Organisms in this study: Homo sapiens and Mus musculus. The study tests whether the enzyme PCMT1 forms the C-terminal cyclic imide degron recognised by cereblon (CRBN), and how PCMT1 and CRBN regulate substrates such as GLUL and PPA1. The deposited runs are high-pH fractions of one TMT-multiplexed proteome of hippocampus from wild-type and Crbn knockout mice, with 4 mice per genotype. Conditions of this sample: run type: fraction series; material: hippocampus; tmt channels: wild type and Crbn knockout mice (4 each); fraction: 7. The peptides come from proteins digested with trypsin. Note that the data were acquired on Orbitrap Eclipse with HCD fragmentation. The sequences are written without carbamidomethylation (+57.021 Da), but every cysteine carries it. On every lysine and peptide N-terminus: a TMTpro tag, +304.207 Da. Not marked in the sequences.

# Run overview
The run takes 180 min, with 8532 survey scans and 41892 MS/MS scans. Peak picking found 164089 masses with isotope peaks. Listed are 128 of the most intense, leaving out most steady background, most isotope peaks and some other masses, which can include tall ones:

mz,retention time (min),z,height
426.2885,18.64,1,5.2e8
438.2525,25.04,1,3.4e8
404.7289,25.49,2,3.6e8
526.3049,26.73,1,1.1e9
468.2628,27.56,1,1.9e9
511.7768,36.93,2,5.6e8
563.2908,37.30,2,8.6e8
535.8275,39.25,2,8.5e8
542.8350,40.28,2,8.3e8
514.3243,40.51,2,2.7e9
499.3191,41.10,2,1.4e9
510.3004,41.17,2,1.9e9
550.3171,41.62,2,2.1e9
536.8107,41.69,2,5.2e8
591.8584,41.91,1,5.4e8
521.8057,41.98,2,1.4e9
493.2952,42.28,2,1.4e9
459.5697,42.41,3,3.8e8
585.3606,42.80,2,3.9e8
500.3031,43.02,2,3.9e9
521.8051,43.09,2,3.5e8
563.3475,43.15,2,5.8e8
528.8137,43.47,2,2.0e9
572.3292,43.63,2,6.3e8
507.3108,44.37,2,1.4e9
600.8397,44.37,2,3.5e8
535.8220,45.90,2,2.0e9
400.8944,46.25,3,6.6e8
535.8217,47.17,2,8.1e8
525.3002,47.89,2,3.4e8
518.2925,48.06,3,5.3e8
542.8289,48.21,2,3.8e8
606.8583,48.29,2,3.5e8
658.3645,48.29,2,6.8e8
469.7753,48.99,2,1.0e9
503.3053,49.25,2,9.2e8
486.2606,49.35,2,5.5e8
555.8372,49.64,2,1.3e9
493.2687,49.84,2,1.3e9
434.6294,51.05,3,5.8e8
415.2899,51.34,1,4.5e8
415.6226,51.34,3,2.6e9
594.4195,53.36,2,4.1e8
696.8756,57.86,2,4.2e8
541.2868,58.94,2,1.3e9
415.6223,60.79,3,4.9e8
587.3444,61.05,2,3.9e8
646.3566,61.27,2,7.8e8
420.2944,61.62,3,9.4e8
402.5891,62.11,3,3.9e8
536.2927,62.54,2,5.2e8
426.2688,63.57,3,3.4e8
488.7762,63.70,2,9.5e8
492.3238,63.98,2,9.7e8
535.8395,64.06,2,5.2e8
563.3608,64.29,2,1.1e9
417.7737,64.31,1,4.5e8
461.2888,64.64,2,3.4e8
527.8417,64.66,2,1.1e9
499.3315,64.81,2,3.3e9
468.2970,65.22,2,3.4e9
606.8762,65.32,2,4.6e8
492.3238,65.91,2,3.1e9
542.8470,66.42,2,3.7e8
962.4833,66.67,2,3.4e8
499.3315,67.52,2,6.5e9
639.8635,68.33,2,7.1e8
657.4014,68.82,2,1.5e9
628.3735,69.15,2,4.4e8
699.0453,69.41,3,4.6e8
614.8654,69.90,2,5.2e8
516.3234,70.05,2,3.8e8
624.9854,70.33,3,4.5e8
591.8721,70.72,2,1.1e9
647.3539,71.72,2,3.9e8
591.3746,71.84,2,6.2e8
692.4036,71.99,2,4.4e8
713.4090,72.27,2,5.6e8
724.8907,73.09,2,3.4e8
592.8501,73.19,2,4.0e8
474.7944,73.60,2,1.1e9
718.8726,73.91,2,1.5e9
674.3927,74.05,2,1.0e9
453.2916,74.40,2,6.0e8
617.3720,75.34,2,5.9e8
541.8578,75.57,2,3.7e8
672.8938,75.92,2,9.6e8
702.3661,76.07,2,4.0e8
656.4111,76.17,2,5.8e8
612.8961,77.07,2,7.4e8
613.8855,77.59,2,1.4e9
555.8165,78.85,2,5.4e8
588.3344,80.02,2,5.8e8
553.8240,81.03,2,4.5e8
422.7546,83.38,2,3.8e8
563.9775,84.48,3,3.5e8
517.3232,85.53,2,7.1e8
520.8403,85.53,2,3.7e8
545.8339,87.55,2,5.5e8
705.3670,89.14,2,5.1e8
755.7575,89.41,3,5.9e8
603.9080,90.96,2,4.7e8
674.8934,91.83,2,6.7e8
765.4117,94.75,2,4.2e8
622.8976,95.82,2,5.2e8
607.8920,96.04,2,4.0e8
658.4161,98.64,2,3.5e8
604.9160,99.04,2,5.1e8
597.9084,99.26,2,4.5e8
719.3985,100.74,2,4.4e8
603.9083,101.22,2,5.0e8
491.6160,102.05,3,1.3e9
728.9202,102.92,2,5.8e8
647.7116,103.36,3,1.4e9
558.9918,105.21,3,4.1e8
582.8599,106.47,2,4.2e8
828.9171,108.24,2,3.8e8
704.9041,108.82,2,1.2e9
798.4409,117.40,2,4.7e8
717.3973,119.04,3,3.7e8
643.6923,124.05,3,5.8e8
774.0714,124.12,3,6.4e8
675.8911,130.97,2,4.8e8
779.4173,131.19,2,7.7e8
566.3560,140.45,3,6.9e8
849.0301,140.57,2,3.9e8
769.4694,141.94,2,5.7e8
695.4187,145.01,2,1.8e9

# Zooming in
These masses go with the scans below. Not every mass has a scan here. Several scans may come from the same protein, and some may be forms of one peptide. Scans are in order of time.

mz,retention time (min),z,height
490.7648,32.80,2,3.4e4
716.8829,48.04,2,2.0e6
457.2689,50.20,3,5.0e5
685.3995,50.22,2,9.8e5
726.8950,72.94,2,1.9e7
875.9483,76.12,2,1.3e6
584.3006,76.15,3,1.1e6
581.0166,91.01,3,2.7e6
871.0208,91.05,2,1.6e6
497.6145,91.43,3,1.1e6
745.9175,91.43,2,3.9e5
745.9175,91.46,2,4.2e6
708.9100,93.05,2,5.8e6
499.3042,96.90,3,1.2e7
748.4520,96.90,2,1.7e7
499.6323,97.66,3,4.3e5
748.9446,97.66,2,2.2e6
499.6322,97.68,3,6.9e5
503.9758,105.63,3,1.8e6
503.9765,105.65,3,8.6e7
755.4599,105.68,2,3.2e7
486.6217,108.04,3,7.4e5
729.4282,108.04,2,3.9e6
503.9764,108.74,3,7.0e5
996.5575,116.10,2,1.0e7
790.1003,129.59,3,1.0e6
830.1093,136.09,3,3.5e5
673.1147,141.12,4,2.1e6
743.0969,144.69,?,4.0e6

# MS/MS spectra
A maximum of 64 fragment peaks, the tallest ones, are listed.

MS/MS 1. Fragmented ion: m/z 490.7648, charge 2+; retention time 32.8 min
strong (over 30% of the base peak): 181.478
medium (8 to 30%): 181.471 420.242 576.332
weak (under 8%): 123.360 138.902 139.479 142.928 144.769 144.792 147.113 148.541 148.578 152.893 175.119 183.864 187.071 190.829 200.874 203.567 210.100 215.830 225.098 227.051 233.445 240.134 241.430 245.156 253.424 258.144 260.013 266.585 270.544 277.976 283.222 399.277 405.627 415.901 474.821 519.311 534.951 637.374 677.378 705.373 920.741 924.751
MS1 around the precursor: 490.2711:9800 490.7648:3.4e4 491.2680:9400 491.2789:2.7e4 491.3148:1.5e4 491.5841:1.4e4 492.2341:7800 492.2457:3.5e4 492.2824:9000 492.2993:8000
Hits: no confident match

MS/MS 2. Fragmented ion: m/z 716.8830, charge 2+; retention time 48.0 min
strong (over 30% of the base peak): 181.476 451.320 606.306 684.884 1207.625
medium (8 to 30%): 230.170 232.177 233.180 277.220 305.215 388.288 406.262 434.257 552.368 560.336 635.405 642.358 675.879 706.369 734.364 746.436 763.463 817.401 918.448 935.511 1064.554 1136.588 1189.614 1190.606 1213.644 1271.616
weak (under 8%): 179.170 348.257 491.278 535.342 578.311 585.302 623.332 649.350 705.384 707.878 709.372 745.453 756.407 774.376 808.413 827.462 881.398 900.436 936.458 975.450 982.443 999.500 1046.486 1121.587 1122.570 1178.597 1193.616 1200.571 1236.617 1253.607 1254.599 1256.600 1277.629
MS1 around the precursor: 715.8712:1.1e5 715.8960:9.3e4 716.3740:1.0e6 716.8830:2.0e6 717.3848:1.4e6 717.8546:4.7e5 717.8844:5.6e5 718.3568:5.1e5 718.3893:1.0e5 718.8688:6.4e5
Hits:
#1 EGDQM(ox)TK (0.99)
Protein: Acyl-coenzyme A thioesterase 11 (Acot11, Q8VHQ9)
Peak annotations: 305.22: tag ion, 406.26: a1, 434.26: b1, 451.32: y1, 491.28: b2, 535.34: y2-NH3, 552.37: y2, 578.31: a3, 606.31: b3, 635.41: y3-CH4SO, 684.88: precursor-CH4SO++, 706.37: a4, 707.88: precursor-H2O++, 734.36: b4, 763.46: y4-CH4SO, 817.40: b5-CH4SO, 827.46: y4, 881.40: b5, 918.45: b6-CH4SO, 935.51: y6-CH4SO, 982.44: b6

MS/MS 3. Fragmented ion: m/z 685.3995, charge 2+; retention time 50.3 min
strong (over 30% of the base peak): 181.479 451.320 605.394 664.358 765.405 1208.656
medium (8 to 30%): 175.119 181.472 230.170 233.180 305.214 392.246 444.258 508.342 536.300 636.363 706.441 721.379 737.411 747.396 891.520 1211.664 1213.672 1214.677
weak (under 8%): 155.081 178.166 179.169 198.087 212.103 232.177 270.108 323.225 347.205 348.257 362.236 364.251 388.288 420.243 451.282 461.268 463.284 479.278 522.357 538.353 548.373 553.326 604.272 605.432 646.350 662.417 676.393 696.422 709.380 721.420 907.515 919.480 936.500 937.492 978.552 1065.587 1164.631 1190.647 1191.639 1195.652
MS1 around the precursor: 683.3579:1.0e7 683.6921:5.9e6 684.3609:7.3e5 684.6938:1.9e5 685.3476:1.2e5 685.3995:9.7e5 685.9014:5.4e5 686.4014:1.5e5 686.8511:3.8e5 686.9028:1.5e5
Hits:
#1 SSGQTPGK (0.99)
Protein: Sodium/hydrogen exchanger 9 (Slc9a9, Q8BZ00)
Peak annotations: 155.08: internal PG, 305.21: tag ion, 364.25: a1, 392.25: b1, 451.28: a2, 451.32: y1, 461.27: b2-H2O, 479.28: b2, 508.34: y2, 536.30: b3, 605.39: y3, 636.36: a4, 646.35: b4-H2O, 664.36: b4, 676.39: precursor-H2O++, 706.44: y4, 737.41: a5, 747.40: b5-H2O, 765.41: b5, 891.52: y6, 919.48: b7, 978.55: y7

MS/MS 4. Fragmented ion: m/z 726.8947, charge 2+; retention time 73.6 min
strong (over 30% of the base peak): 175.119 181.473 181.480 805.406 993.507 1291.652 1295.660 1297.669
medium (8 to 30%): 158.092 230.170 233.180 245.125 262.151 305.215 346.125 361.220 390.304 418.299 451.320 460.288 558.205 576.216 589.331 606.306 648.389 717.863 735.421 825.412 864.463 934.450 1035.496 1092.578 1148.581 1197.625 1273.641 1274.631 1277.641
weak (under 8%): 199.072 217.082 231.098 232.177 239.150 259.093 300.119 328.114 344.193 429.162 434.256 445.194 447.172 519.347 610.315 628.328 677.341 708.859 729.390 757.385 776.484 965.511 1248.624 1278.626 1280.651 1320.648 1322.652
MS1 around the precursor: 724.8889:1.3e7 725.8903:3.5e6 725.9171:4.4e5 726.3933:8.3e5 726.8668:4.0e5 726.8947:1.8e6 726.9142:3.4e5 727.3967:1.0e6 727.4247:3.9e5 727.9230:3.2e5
Hits:
#1 ITESEEVVSR (0.99)
Protein: Prelamin-A/C (Lmna, P48678)
Peak annotations: 158.09: y1-NH3, 175.12: y1, 245.13: y2-NH3, 262.15: y2, 305.22: tag ion, 328.11: internal ESE-H2O, 344.19: y3-NH3, 346.13: internal ESE, 361.22: y3, 390.30: a1, 418.30: b1, 445.19: internal SEEV, 447.17: internal TESE, 460.29: y4, 519.35: b2, 589.33: y5, 648.39: b3, 735.42: b4, 805.41: y7, 864.46: b5, 934.45: y8, 965.51: a6, 993.51: b6, 1035.50: y9, 1092.58: b7

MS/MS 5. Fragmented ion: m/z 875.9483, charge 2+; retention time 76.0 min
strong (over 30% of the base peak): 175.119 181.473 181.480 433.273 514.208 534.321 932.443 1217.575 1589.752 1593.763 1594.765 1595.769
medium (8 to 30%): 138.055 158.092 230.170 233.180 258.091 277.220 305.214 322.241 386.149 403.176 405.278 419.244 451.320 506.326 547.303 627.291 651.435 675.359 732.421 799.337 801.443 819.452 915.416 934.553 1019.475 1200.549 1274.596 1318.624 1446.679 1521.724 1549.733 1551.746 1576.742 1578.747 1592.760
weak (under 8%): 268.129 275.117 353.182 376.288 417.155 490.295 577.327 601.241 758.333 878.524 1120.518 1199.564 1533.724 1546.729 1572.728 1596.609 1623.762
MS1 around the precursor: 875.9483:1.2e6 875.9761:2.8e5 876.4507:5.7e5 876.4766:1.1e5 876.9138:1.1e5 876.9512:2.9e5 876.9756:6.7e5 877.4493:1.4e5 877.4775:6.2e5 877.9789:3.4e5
Hits:
#1 QTPTSPCQQLMR (0.99)
Protein: Rho GTPase-activating protein 39 (Arhgap39, P59281)
Peak annotations: 158.09: y1-NH3, 175.12: y1, 305.21: tag ion, 386.15: internal PCQ, 405.28: a1, 417.16: internal CQQ, 419.24: y3, 433.27: b1, 506.33: a2, 514.21: internal PCQQ, 534.32: b2, 547.30: y4, 627.29: internal PCQQL, 675.36: y5, 732.42: b4, 758.33: internal PCQQLM, 801.44: b5-H2O, 819.45: b5, 915.42: y7-NH3, 932.44: y7, 1019.48: y8, 1120.52: y9, 1199.56: y10-H2O, 1200.55: y10-NH3, 1217.58: y10, 1318.62: y11

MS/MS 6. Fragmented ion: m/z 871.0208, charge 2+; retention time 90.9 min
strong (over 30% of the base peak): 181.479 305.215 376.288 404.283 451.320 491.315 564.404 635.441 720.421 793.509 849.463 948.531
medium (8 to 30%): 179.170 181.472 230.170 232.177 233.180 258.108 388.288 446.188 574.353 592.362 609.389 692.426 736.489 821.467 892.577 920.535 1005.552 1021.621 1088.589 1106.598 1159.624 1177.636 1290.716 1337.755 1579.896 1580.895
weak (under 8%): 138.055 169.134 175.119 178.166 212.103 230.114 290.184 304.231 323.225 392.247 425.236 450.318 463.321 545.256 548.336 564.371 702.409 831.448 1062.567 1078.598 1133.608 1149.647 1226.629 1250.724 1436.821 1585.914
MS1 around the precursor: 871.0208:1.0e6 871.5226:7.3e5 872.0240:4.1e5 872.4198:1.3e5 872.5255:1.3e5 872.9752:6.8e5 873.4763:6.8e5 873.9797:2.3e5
Hits:
#1 VSTQEVGTAIK (0.99)
Protein: Telomeric repeat-binding factor 2-interacting protein 1 (Terf2ip, Q91VL8)
Peak annotations: 212.10: internal TQ-H2O, 230.11: internal TQ, 258.11: internal QE, 305.22: tag ion, 376.29: a1, 404.28: b1, 446.19: internal STQE, 451.32: y1, 463.32: a2, 491.32: b2, 564.37: a3, 564.40: y2, 574.35: b3-H2O, 592.36: b3, 635.44: y3, 692.43: a4, 702.41: b4-H2O, 720.42: b4, 736.49: y4, 793.51: y5, 821.47: a5, 831.45: b5-H2O, 849.46: b5, 892.58: y6, 920.54: a6, 948.53: b6, 1005.55: b7, 1021.62: y7, 1078.60: a8, 1088.59: b8-H2O, 1106.60: b8, 1149.65: a9, 1159.62: b9-H2O, 1177.64: b9, 1250.72: y9, 1290.72: b10, 1337.76: y10

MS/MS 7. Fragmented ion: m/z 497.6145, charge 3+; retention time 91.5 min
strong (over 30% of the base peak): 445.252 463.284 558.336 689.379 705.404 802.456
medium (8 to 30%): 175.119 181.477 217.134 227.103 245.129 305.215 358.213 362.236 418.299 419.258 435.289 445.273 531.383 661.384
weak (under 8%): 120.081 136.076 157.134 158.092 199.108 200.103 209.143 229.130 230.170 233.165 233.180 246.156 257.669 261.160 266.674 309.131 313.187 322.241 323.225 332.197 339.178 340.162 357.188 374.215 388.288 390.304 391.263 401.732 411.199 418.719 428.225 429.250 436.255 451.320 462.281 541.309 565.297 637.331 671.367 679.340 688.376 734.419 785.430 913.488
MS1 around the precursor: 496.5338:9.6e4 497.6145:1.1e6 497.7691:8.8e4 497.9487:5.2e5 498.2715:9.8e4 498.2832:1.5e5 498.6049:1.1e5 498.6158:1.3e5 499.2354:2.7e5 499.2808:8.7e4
Hits:
#1 GTPEPFLAQAR (0.99)
Protein: Rho GTPase-activating protein 39 (Arhgap39, P59281)
Peak annotations: 120.08: Imm-F, 158.09: y1-NH3, 175.12: y1, 199.11: internal TP, 200.10: internal AQ, 217.13: internal PF-CO, 227.10: internal PE, 229.13: y2-NH3, 233.17: internal FL-CO, 245.13: internal PF, 246.16: y2, 261.16: internal FL, 305.22: tag ion, 313.19: internal LAQ, 332.20: internal FLA, 357.19: y3-NH3, 358.21: internal PFL, 362.24: b1, 374.22: y3, 401.73: y7++, 428.23: y4-NH3, 429.25: internal PFLA, 435.29: a2, 445.25: y4, 445.27: b2-H2O, 463.28: b2, 541.31: y5-NH3, 558.34: y5, 661.38: a4, 671.37: b4-H2O, 688.38: y6-NH3, 689.38: b4, 705.40: y6, 785.43: y7-NH3, 802.46: y7, 913.49: y8-H2O

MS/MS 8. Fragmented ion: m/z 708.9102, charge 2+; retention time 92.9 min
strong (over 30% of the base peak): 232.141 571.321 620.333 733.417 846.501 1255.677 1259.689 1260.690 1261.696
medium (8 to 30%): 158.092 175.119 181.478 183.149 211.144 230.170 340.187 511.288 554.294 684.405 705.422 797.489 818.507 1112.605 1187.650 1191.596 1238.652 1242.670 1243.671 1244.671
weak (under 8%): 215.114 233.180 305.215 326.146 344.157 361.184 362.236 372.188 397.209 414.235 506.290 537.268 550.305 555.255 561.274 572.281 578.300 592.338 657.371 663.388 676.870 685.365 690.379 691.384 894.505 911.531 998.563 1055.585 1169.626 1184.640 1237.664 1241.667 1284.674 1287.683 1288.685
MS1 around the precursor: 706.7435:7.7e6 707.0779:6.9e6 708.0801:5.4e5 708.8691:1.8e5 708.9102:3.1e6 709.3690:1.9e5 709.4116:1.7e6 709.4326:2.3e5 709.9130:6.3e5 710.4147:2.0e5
Hits:
#1 GGSNLIPLEGR (0.99)
Protein: Exocyst complex component 7 (Exoc7, O35250)
Peak annotations: 158.09: y1-NH3, 175.12: y1, 215.11: y2-NH3, 232.14: y2, 305.22: tag ion, 340.19: internal PLE, 344.16: y3-NH3, 361.18: y3, 362.24: b1, 372.19: internal GSNL, 397.21: internal PLEG, 506.29: b3, 554.29: y5-NH3, 571.32: y5, 592.34: a4, 620.33: b4, 684.41: y6, 705.42: a5, 733.42: b5, 797.49: y7, 818.51: a6, 846.50: b6, 894.51: y8-NH3, 911.53: y8, 998.56: y9, 1055.59: y10

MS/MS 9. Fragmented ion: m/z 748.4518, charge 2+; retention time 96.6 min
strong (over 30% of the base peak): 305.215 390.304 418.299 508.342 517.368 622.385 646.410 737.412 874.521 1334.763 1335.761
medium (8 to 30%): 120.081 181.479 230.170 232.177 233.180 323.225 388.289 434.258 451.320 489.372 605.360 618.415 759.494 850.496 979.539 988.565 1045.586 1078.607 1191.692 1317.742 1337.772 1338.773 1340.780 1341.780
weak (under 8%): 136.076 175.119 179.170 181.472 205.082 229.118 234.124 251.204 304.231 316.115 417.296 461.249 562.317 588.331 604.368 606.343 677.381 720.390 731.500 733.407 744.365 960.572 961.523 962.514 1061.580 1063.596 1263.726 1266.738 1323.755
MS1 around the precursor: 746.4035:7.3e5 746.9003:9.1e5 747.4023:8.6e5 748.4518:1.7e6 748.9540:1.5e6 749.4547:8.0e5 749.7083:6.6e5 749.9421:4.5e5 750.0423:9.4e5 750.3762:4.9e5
Hits:
#1 LVEIDNGK (0.99)
Protein: Prelamin-A/C (Lmna, P48678)
Peak annotations: 229.12: internal VE, 305.22: tag ion, 390.30: a1, 418.30: b1, 451.32: y1, 489.37: a2, 508.34: y2, 517.37: b2, 605.36: y3-NH3, 618.42: a3, 622.39: y3, 646.41: b3, 720.39: y4-NH3, 731.50: a4, 737.41: y4, 759.49: b4, 850.50: y5, 874.52: b5, 960.57: a6, 961.52: y6-H2O, 962.51: y6-NH3, 979.54: y6, 988.57: b6, 1045.59: b7, 1061.58: y7-NH3, 1078.61: y7

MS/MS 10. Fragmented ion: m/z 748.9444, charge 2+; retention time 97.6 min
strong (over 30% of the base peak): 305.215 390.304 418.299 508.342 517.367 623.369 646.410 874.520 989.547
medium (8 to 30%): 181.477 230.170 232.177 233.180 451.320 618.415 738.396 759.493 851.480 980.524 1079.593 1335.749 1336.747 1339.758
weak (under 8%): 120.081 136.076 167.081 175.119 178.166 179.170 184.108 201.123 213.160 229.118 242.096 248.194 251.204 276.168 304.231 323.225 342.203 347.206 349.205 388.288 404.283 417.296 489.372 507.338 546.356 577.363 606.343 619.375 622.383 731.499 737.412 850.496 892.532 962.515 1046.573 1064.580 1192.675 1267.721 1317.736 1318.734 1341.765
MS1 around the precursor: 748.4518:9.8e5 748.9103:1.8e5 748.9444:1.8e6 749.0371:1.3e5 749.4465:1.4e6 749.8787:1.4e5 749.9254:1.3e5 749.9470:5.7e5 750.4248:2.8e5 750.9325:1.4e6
Against scan 9, this peptide measures about 0.99 Da heavier. The peaks in common include scan 9's b1, b2, b3, b4, b5, y1 and y2. Moved by the same mass: that scan's b6 to 989.55, b7 to 1046.57, y3 to 623.37, y4 to 738.40, y5 to 851.48.
Hits:
#1 LVEIDN(deam)GK (0.99)
Protein: Prelamin-A/C (Lmna, P48678)
Peak annotations: 201.12: internal VE-CO, 229.12: internal VE, 305.22: tag ion, 342.20: internal VEI, 390.30: a1, 418.30: b1, 451.32: y1, 489.37: a2, 508.34: y2, 517.37: b2, 606.34: y3-NH3, 618.42: a3, 623.37: y3, 646.41: b3, 731.50: a4, 738.40: y4, 759.49: b4, 851.48: y5, 874.52: b5, 962.52: y6-H2O, 980.52: y6, 989.55: b6, 1046.57: b7, 1079.59: y7

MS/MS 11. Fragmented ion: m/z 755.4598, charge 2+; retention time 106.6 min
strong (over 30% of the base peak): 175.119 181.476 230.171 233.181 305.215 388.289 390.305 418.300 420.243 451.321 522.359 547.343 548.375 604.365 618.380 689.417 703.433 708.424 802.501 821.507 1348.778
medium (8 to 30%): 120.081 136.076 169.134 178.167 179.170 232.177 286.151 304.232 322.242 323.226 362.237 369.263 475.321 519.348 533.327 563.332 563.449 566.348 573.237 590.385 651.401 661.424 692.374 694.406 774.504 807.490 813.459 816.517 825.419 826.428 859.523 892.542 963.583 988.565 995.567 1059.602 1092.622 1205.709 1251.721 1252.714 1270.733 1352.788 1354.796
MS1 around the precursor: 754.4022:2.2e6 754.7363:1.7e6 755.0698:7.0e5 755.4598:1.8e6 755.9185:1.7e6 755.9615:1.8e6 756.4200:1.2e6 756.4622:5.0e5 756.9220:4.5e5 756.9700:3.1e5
Hits:
#1 LEAALGEAK (0.99)
Protein: Prelamin-A/C (Lmna, P48678)
Peak annotations: 305.22: tag ion, 390.31: a1, 418.30: b1, 451.32: y1, 519.35: a2, 522.36: y2, 547.34: b2, 590.39: a3, 618.38: b3, 651.40: y3, 661.42: a4, 689.42: b4, 708.42: y4, 774.50: a5, 802.50: b5, 821.51: y5, 859.52: b6, 892.54: y6, 963.58: y7, 988.57: b7, 1059.60: b8, 1092.62: y8

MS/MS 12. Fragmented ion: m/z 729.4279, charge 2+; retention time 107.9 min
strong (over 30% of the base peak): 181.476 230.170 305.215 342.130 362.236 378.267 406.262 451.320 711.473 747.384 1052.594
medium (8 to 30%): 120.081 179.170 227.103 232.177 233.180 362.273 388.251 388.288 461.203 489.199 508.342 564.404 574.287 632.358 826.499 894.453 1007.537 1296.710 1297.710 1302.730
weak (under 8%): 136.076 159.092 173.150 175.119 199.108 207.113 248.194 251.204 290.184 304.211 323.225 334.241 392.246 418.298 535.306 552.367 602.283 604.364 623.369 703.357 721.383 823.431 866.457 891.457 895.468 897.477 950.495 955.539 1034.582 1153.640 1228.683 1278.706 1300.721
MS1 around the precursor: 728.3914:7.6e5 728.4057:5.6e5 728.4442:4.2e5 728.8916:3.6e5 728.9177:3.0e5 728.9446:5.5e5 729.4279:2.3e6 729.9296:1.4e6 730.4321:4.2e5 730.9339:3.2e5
Hits:
#1 TPEDFLK (0.99)
Protein: Gamma-tubulin complex component 2 (Tubgcp2, Q921G8)
Peak annotations: 120.08: Imm-F, 199.11: internal PE-CO, 227.10: internal PE, 305.22: tag ion, 342.13: internal PED, 378.27: a1, 406.26: b1, 451.32: y1, 489.20: internal PEDF, 564.40: y2, 602.28: internal PEDFL, 604.36: a3, 632.36: b3, 711.47: y3, 747.38: b4, 826.50: y4, 866.46: a5, 894.45: b5, 955.54: y5, 1007.54: b6, 1034.58: y6-H2O, 1052.59: y6

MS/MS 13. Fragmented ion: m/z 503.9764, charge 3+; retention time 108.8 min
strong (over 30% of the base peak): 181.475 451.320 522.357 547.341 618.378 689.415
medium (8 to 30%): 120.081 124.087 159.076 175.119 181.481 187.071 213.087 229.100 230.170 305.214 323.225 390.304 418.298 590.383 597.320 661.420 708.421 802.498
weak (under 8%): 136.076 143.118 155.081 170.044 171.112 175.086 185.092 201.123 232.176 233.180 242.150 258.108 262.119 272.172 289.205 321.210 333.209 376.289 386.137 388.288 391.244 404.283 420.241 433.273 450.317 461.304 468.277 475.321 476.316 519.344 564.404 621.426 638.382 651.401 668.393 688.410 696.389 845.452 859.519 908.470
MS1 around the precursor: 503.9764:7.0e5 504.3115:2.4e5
The same neutral mass as scan 11, at another charge, but 2 min later. Recurring here: that scan's b3, b4, b5, b6, y1, y2, y3 and y4.
Hits:
#1 LEAALGEAK (0.99)
Protein: Prelamin-A/C (Lmna, P48678)
Peak annotations: 143.12: internal LG-CO, 159.08: internal GE-CO, 171.11: internal LG, 187.07: internal GE, 242.15: internal ALG, 258.11: internal GEA, 305.21: tag ion, 390.30: a1, 418.30: b1, 451.32: y1, 519.34: a2, 522.36: y2, 547.34: b2, 590.38: a3, 618.38: b3, 651.40: y3, 661.42: a4, 689.42: b4, 708.42: y4, 802.50: b5, 859.52: b6

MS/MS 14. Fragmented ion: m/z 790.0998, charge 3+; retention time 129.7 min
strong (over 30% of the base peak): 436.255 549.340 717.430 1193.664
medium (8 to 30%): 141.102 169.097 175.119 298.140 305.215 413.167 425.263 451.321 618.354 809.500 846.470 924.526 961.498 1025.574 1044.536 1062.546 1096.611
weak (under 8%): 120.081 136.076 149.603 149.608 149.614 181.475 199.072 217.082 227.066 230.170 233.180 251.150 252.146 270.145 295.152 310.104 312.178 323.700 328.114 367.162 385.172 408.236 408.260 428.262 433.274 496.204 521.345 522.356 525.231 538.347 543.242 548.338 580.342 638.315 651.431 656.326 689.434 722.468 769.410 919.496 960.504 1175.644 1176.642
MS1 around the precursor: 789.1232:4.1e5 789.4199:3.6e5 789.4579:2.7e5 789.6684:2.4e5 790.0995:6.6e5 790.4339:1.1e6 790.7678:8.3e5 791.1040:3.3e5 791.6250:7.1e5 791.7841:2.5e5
Hits:
#1 MLPAEDTLPATDSALILHR (0.99)
Protein: Alpha-mannosidase 2x (Man2a2, Q8BRK9)
Peak annotations: 141.10: internal PA-CO, 169.10: internal PA, 175.12: y1, 199.07: internal DT-H2O, 217.08: internal DT, 251.15: internal LH, 270.15: internal PAT, 295.15: y2-NH3, 298.14: internal PAE, 305.22: tag ion, 312.18: y2, 385.17: internal PATD, 408.24: y3-NH3, 408.26: a1, 413.17: internal PAED, 425.26: y3, 436.26: b1, 521.35: a2, 538.35: y4, 543.24: internal PATDSA, 549.34: b2, 651.43: y5, 689.43: a4, 717.43: b4, 722.47: y6, 809.50: y7, 846.47: b5, 924.53: y8, 961.50: b6, 1025.57: y9, 1044.54: b7-H2O, 1062.55: b7, 1096.61: y10, 1176.64: y11-NH3, 1193.66: y11

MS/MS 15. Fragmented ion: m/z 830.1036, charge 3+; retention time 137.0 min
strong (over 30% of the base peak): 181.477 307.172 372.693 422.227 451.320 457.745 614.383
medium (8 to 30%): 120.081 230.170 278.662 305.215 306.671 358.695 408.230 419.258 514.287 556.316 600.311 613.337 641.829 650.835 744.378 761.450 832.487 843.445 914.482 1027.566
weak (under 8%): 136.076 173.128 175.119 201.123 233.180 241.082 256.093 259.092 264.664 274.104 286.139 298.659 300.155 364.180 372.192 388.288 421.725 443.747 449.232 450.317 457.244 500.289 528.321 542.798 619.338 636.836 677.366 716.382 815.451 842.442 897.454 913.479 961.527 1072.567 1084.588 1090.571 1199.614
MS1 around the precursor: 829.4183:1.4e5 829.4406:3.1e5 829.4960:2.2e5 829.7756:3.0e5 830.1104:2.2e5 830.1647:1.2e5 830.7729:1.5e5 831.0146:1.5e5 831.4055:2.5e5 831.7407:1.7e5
Hits: unknown
Some peaks fit a peptide that may have been co-isolated: NHGMVALGDTVEEAFYK (3+, m/z 830.44): 451.32: y1, 556.32: b2, 613.34: b3, 614.38: y2, 744.38: b4, 761.45: y3, 832.49: y4, 843.45: b5, 914.48: b6, 961.53: y5, 1027.57: b7, 1084.59: b8, 1090.57: y6, 1199.61: b9

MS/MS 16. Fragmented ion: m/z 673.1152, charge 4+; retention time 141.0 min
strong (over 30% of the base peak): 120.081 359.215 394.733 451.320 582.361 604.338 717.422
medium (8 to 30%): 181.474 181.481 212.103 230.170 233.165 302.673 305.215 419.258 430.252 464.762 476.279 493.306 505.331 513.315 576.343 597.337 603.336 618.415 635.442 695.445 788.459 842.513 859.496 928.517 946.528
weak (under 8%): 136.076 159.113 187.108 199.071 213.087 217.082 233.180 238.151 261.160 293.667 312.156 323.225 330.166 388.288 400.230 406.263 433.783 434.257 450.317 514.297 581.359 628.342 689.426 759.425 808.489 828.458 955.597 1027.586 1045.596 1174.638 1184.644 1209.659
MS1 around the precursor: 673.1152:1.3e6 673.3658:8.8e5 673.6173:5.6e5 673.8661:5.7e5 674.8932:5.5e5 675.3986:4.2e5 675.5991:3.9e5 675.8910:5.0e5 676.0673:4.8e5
Hits:
#1 NGQLAASVETAGDSELFLMK (0.99)
Protein: Fascin (Fscn1, Q61553)
Peak annotations: 120.08: Imm-F, 159.11: internal SV-CO, 187.11: internal SV, 199.07: internal SE-H2O, 217.08: internal SE, 233.17: internal LF-CO, 261.16: internal LF, 305.22: tag ion, 312.16: internal VET-H2O, 330.17: internal VET, 419.26: b1, 451.32: y1, 476.28: b2, 576.34: a3, 582.36: y2, 604.34: b3, 689.43: a4, 695.45: y3, 717.42: b4, 788.46: b5, 842.51: y4, 859.50: b6, 928.52: b7-H2O, 946.53: b7, 955.60: y5, 1027.59: b8-H2O, 1045.60: b8, 1174.64: b9

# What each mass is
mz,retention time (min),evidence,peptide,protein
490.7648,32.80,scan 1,unknown,-
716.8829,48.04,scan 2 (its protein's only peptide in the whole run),EGDQM(ox)TK,Acot11 (rests on one peptide)
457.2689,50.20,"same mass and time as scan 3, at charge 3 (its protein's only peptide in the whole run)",SSGQTPGK,Slc9a9 (rests on one peptide)
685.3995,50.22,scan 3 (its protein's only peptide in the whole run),SSGQTPGK,Slc9a9 (rests on one peptide)
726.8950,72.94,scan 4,ITESEEVVSR,Lmna
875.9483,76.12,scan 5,QTPTSPCQQLMR,Arhgap39
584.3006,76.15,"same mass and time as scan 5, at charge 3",QTPTSPCQQLMR,Arhgap39
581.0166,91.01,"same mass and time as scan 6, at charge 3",VSTQEVGTAIK,Terf2ip
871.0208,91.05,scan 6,VSTQEVGTAIK,Terf2ip
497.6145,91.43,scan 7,GTPEPFLAQAR,Arhgap39
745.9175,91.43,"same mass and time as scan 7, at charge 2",GTPEPFLAQAR,Arhgap39
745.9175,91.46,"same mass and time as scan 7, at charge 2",GTPEPFLAQAR,Arhgap39
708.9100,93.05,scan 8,GGSNLIPLEGR,Exoc7
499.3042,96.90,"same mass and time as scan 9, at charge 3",LVEIDNGK,Lmna
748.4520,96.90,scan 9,LVEIDNGK,Lmna
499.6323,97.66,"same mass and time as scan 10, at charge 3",LVEIDN(deam)GK,Lmna
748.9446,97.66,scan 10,LVEIDN(deam)GK,Lmna
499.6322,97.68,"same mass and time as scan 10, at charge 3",LVEIDN(deam)GK,Lmna
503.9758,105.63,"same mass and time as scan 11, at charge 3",LEAALGEAK,Lmna
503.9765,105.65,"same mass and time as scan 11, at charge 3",LEAALGEAK,Lmna
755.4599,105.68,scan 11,LEAALGEAK,Lmna
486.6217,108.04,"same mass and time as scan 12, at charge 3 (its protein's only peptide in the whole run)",TPEDFLK,Tubgcp2 (rests on one peptide)
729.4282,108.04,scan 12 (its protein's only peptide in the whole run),TPEDFLK,Tubgcp2 (rests on one peptide)
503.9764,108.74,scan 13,LEAALGEAK,Lmna
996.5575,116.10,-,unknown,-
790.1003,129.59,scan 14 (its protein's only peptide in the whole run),MLPAEDTLPATDSALILHR,Man2a2 (rests on one peptide)
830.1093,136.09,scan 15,unknown,-
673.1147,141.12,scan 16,NGQLAASVETAGDSELFLMK,Fscn1
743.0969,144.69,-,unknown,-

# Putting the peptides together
- Scans 4, 9, 10, 11 and 13: 3 peptides of Prelamin-A/C (Lmna, P48678). These scans cover residues 63-72, 172-180 and 226-233 of its 665 residues.
- Scans 5 and 7: 2 peptides of Rho GTPase-activating protein 39 (Arhgap39, P59281). These scans cover residues 358-369 and 541-551 of its 1107 residues.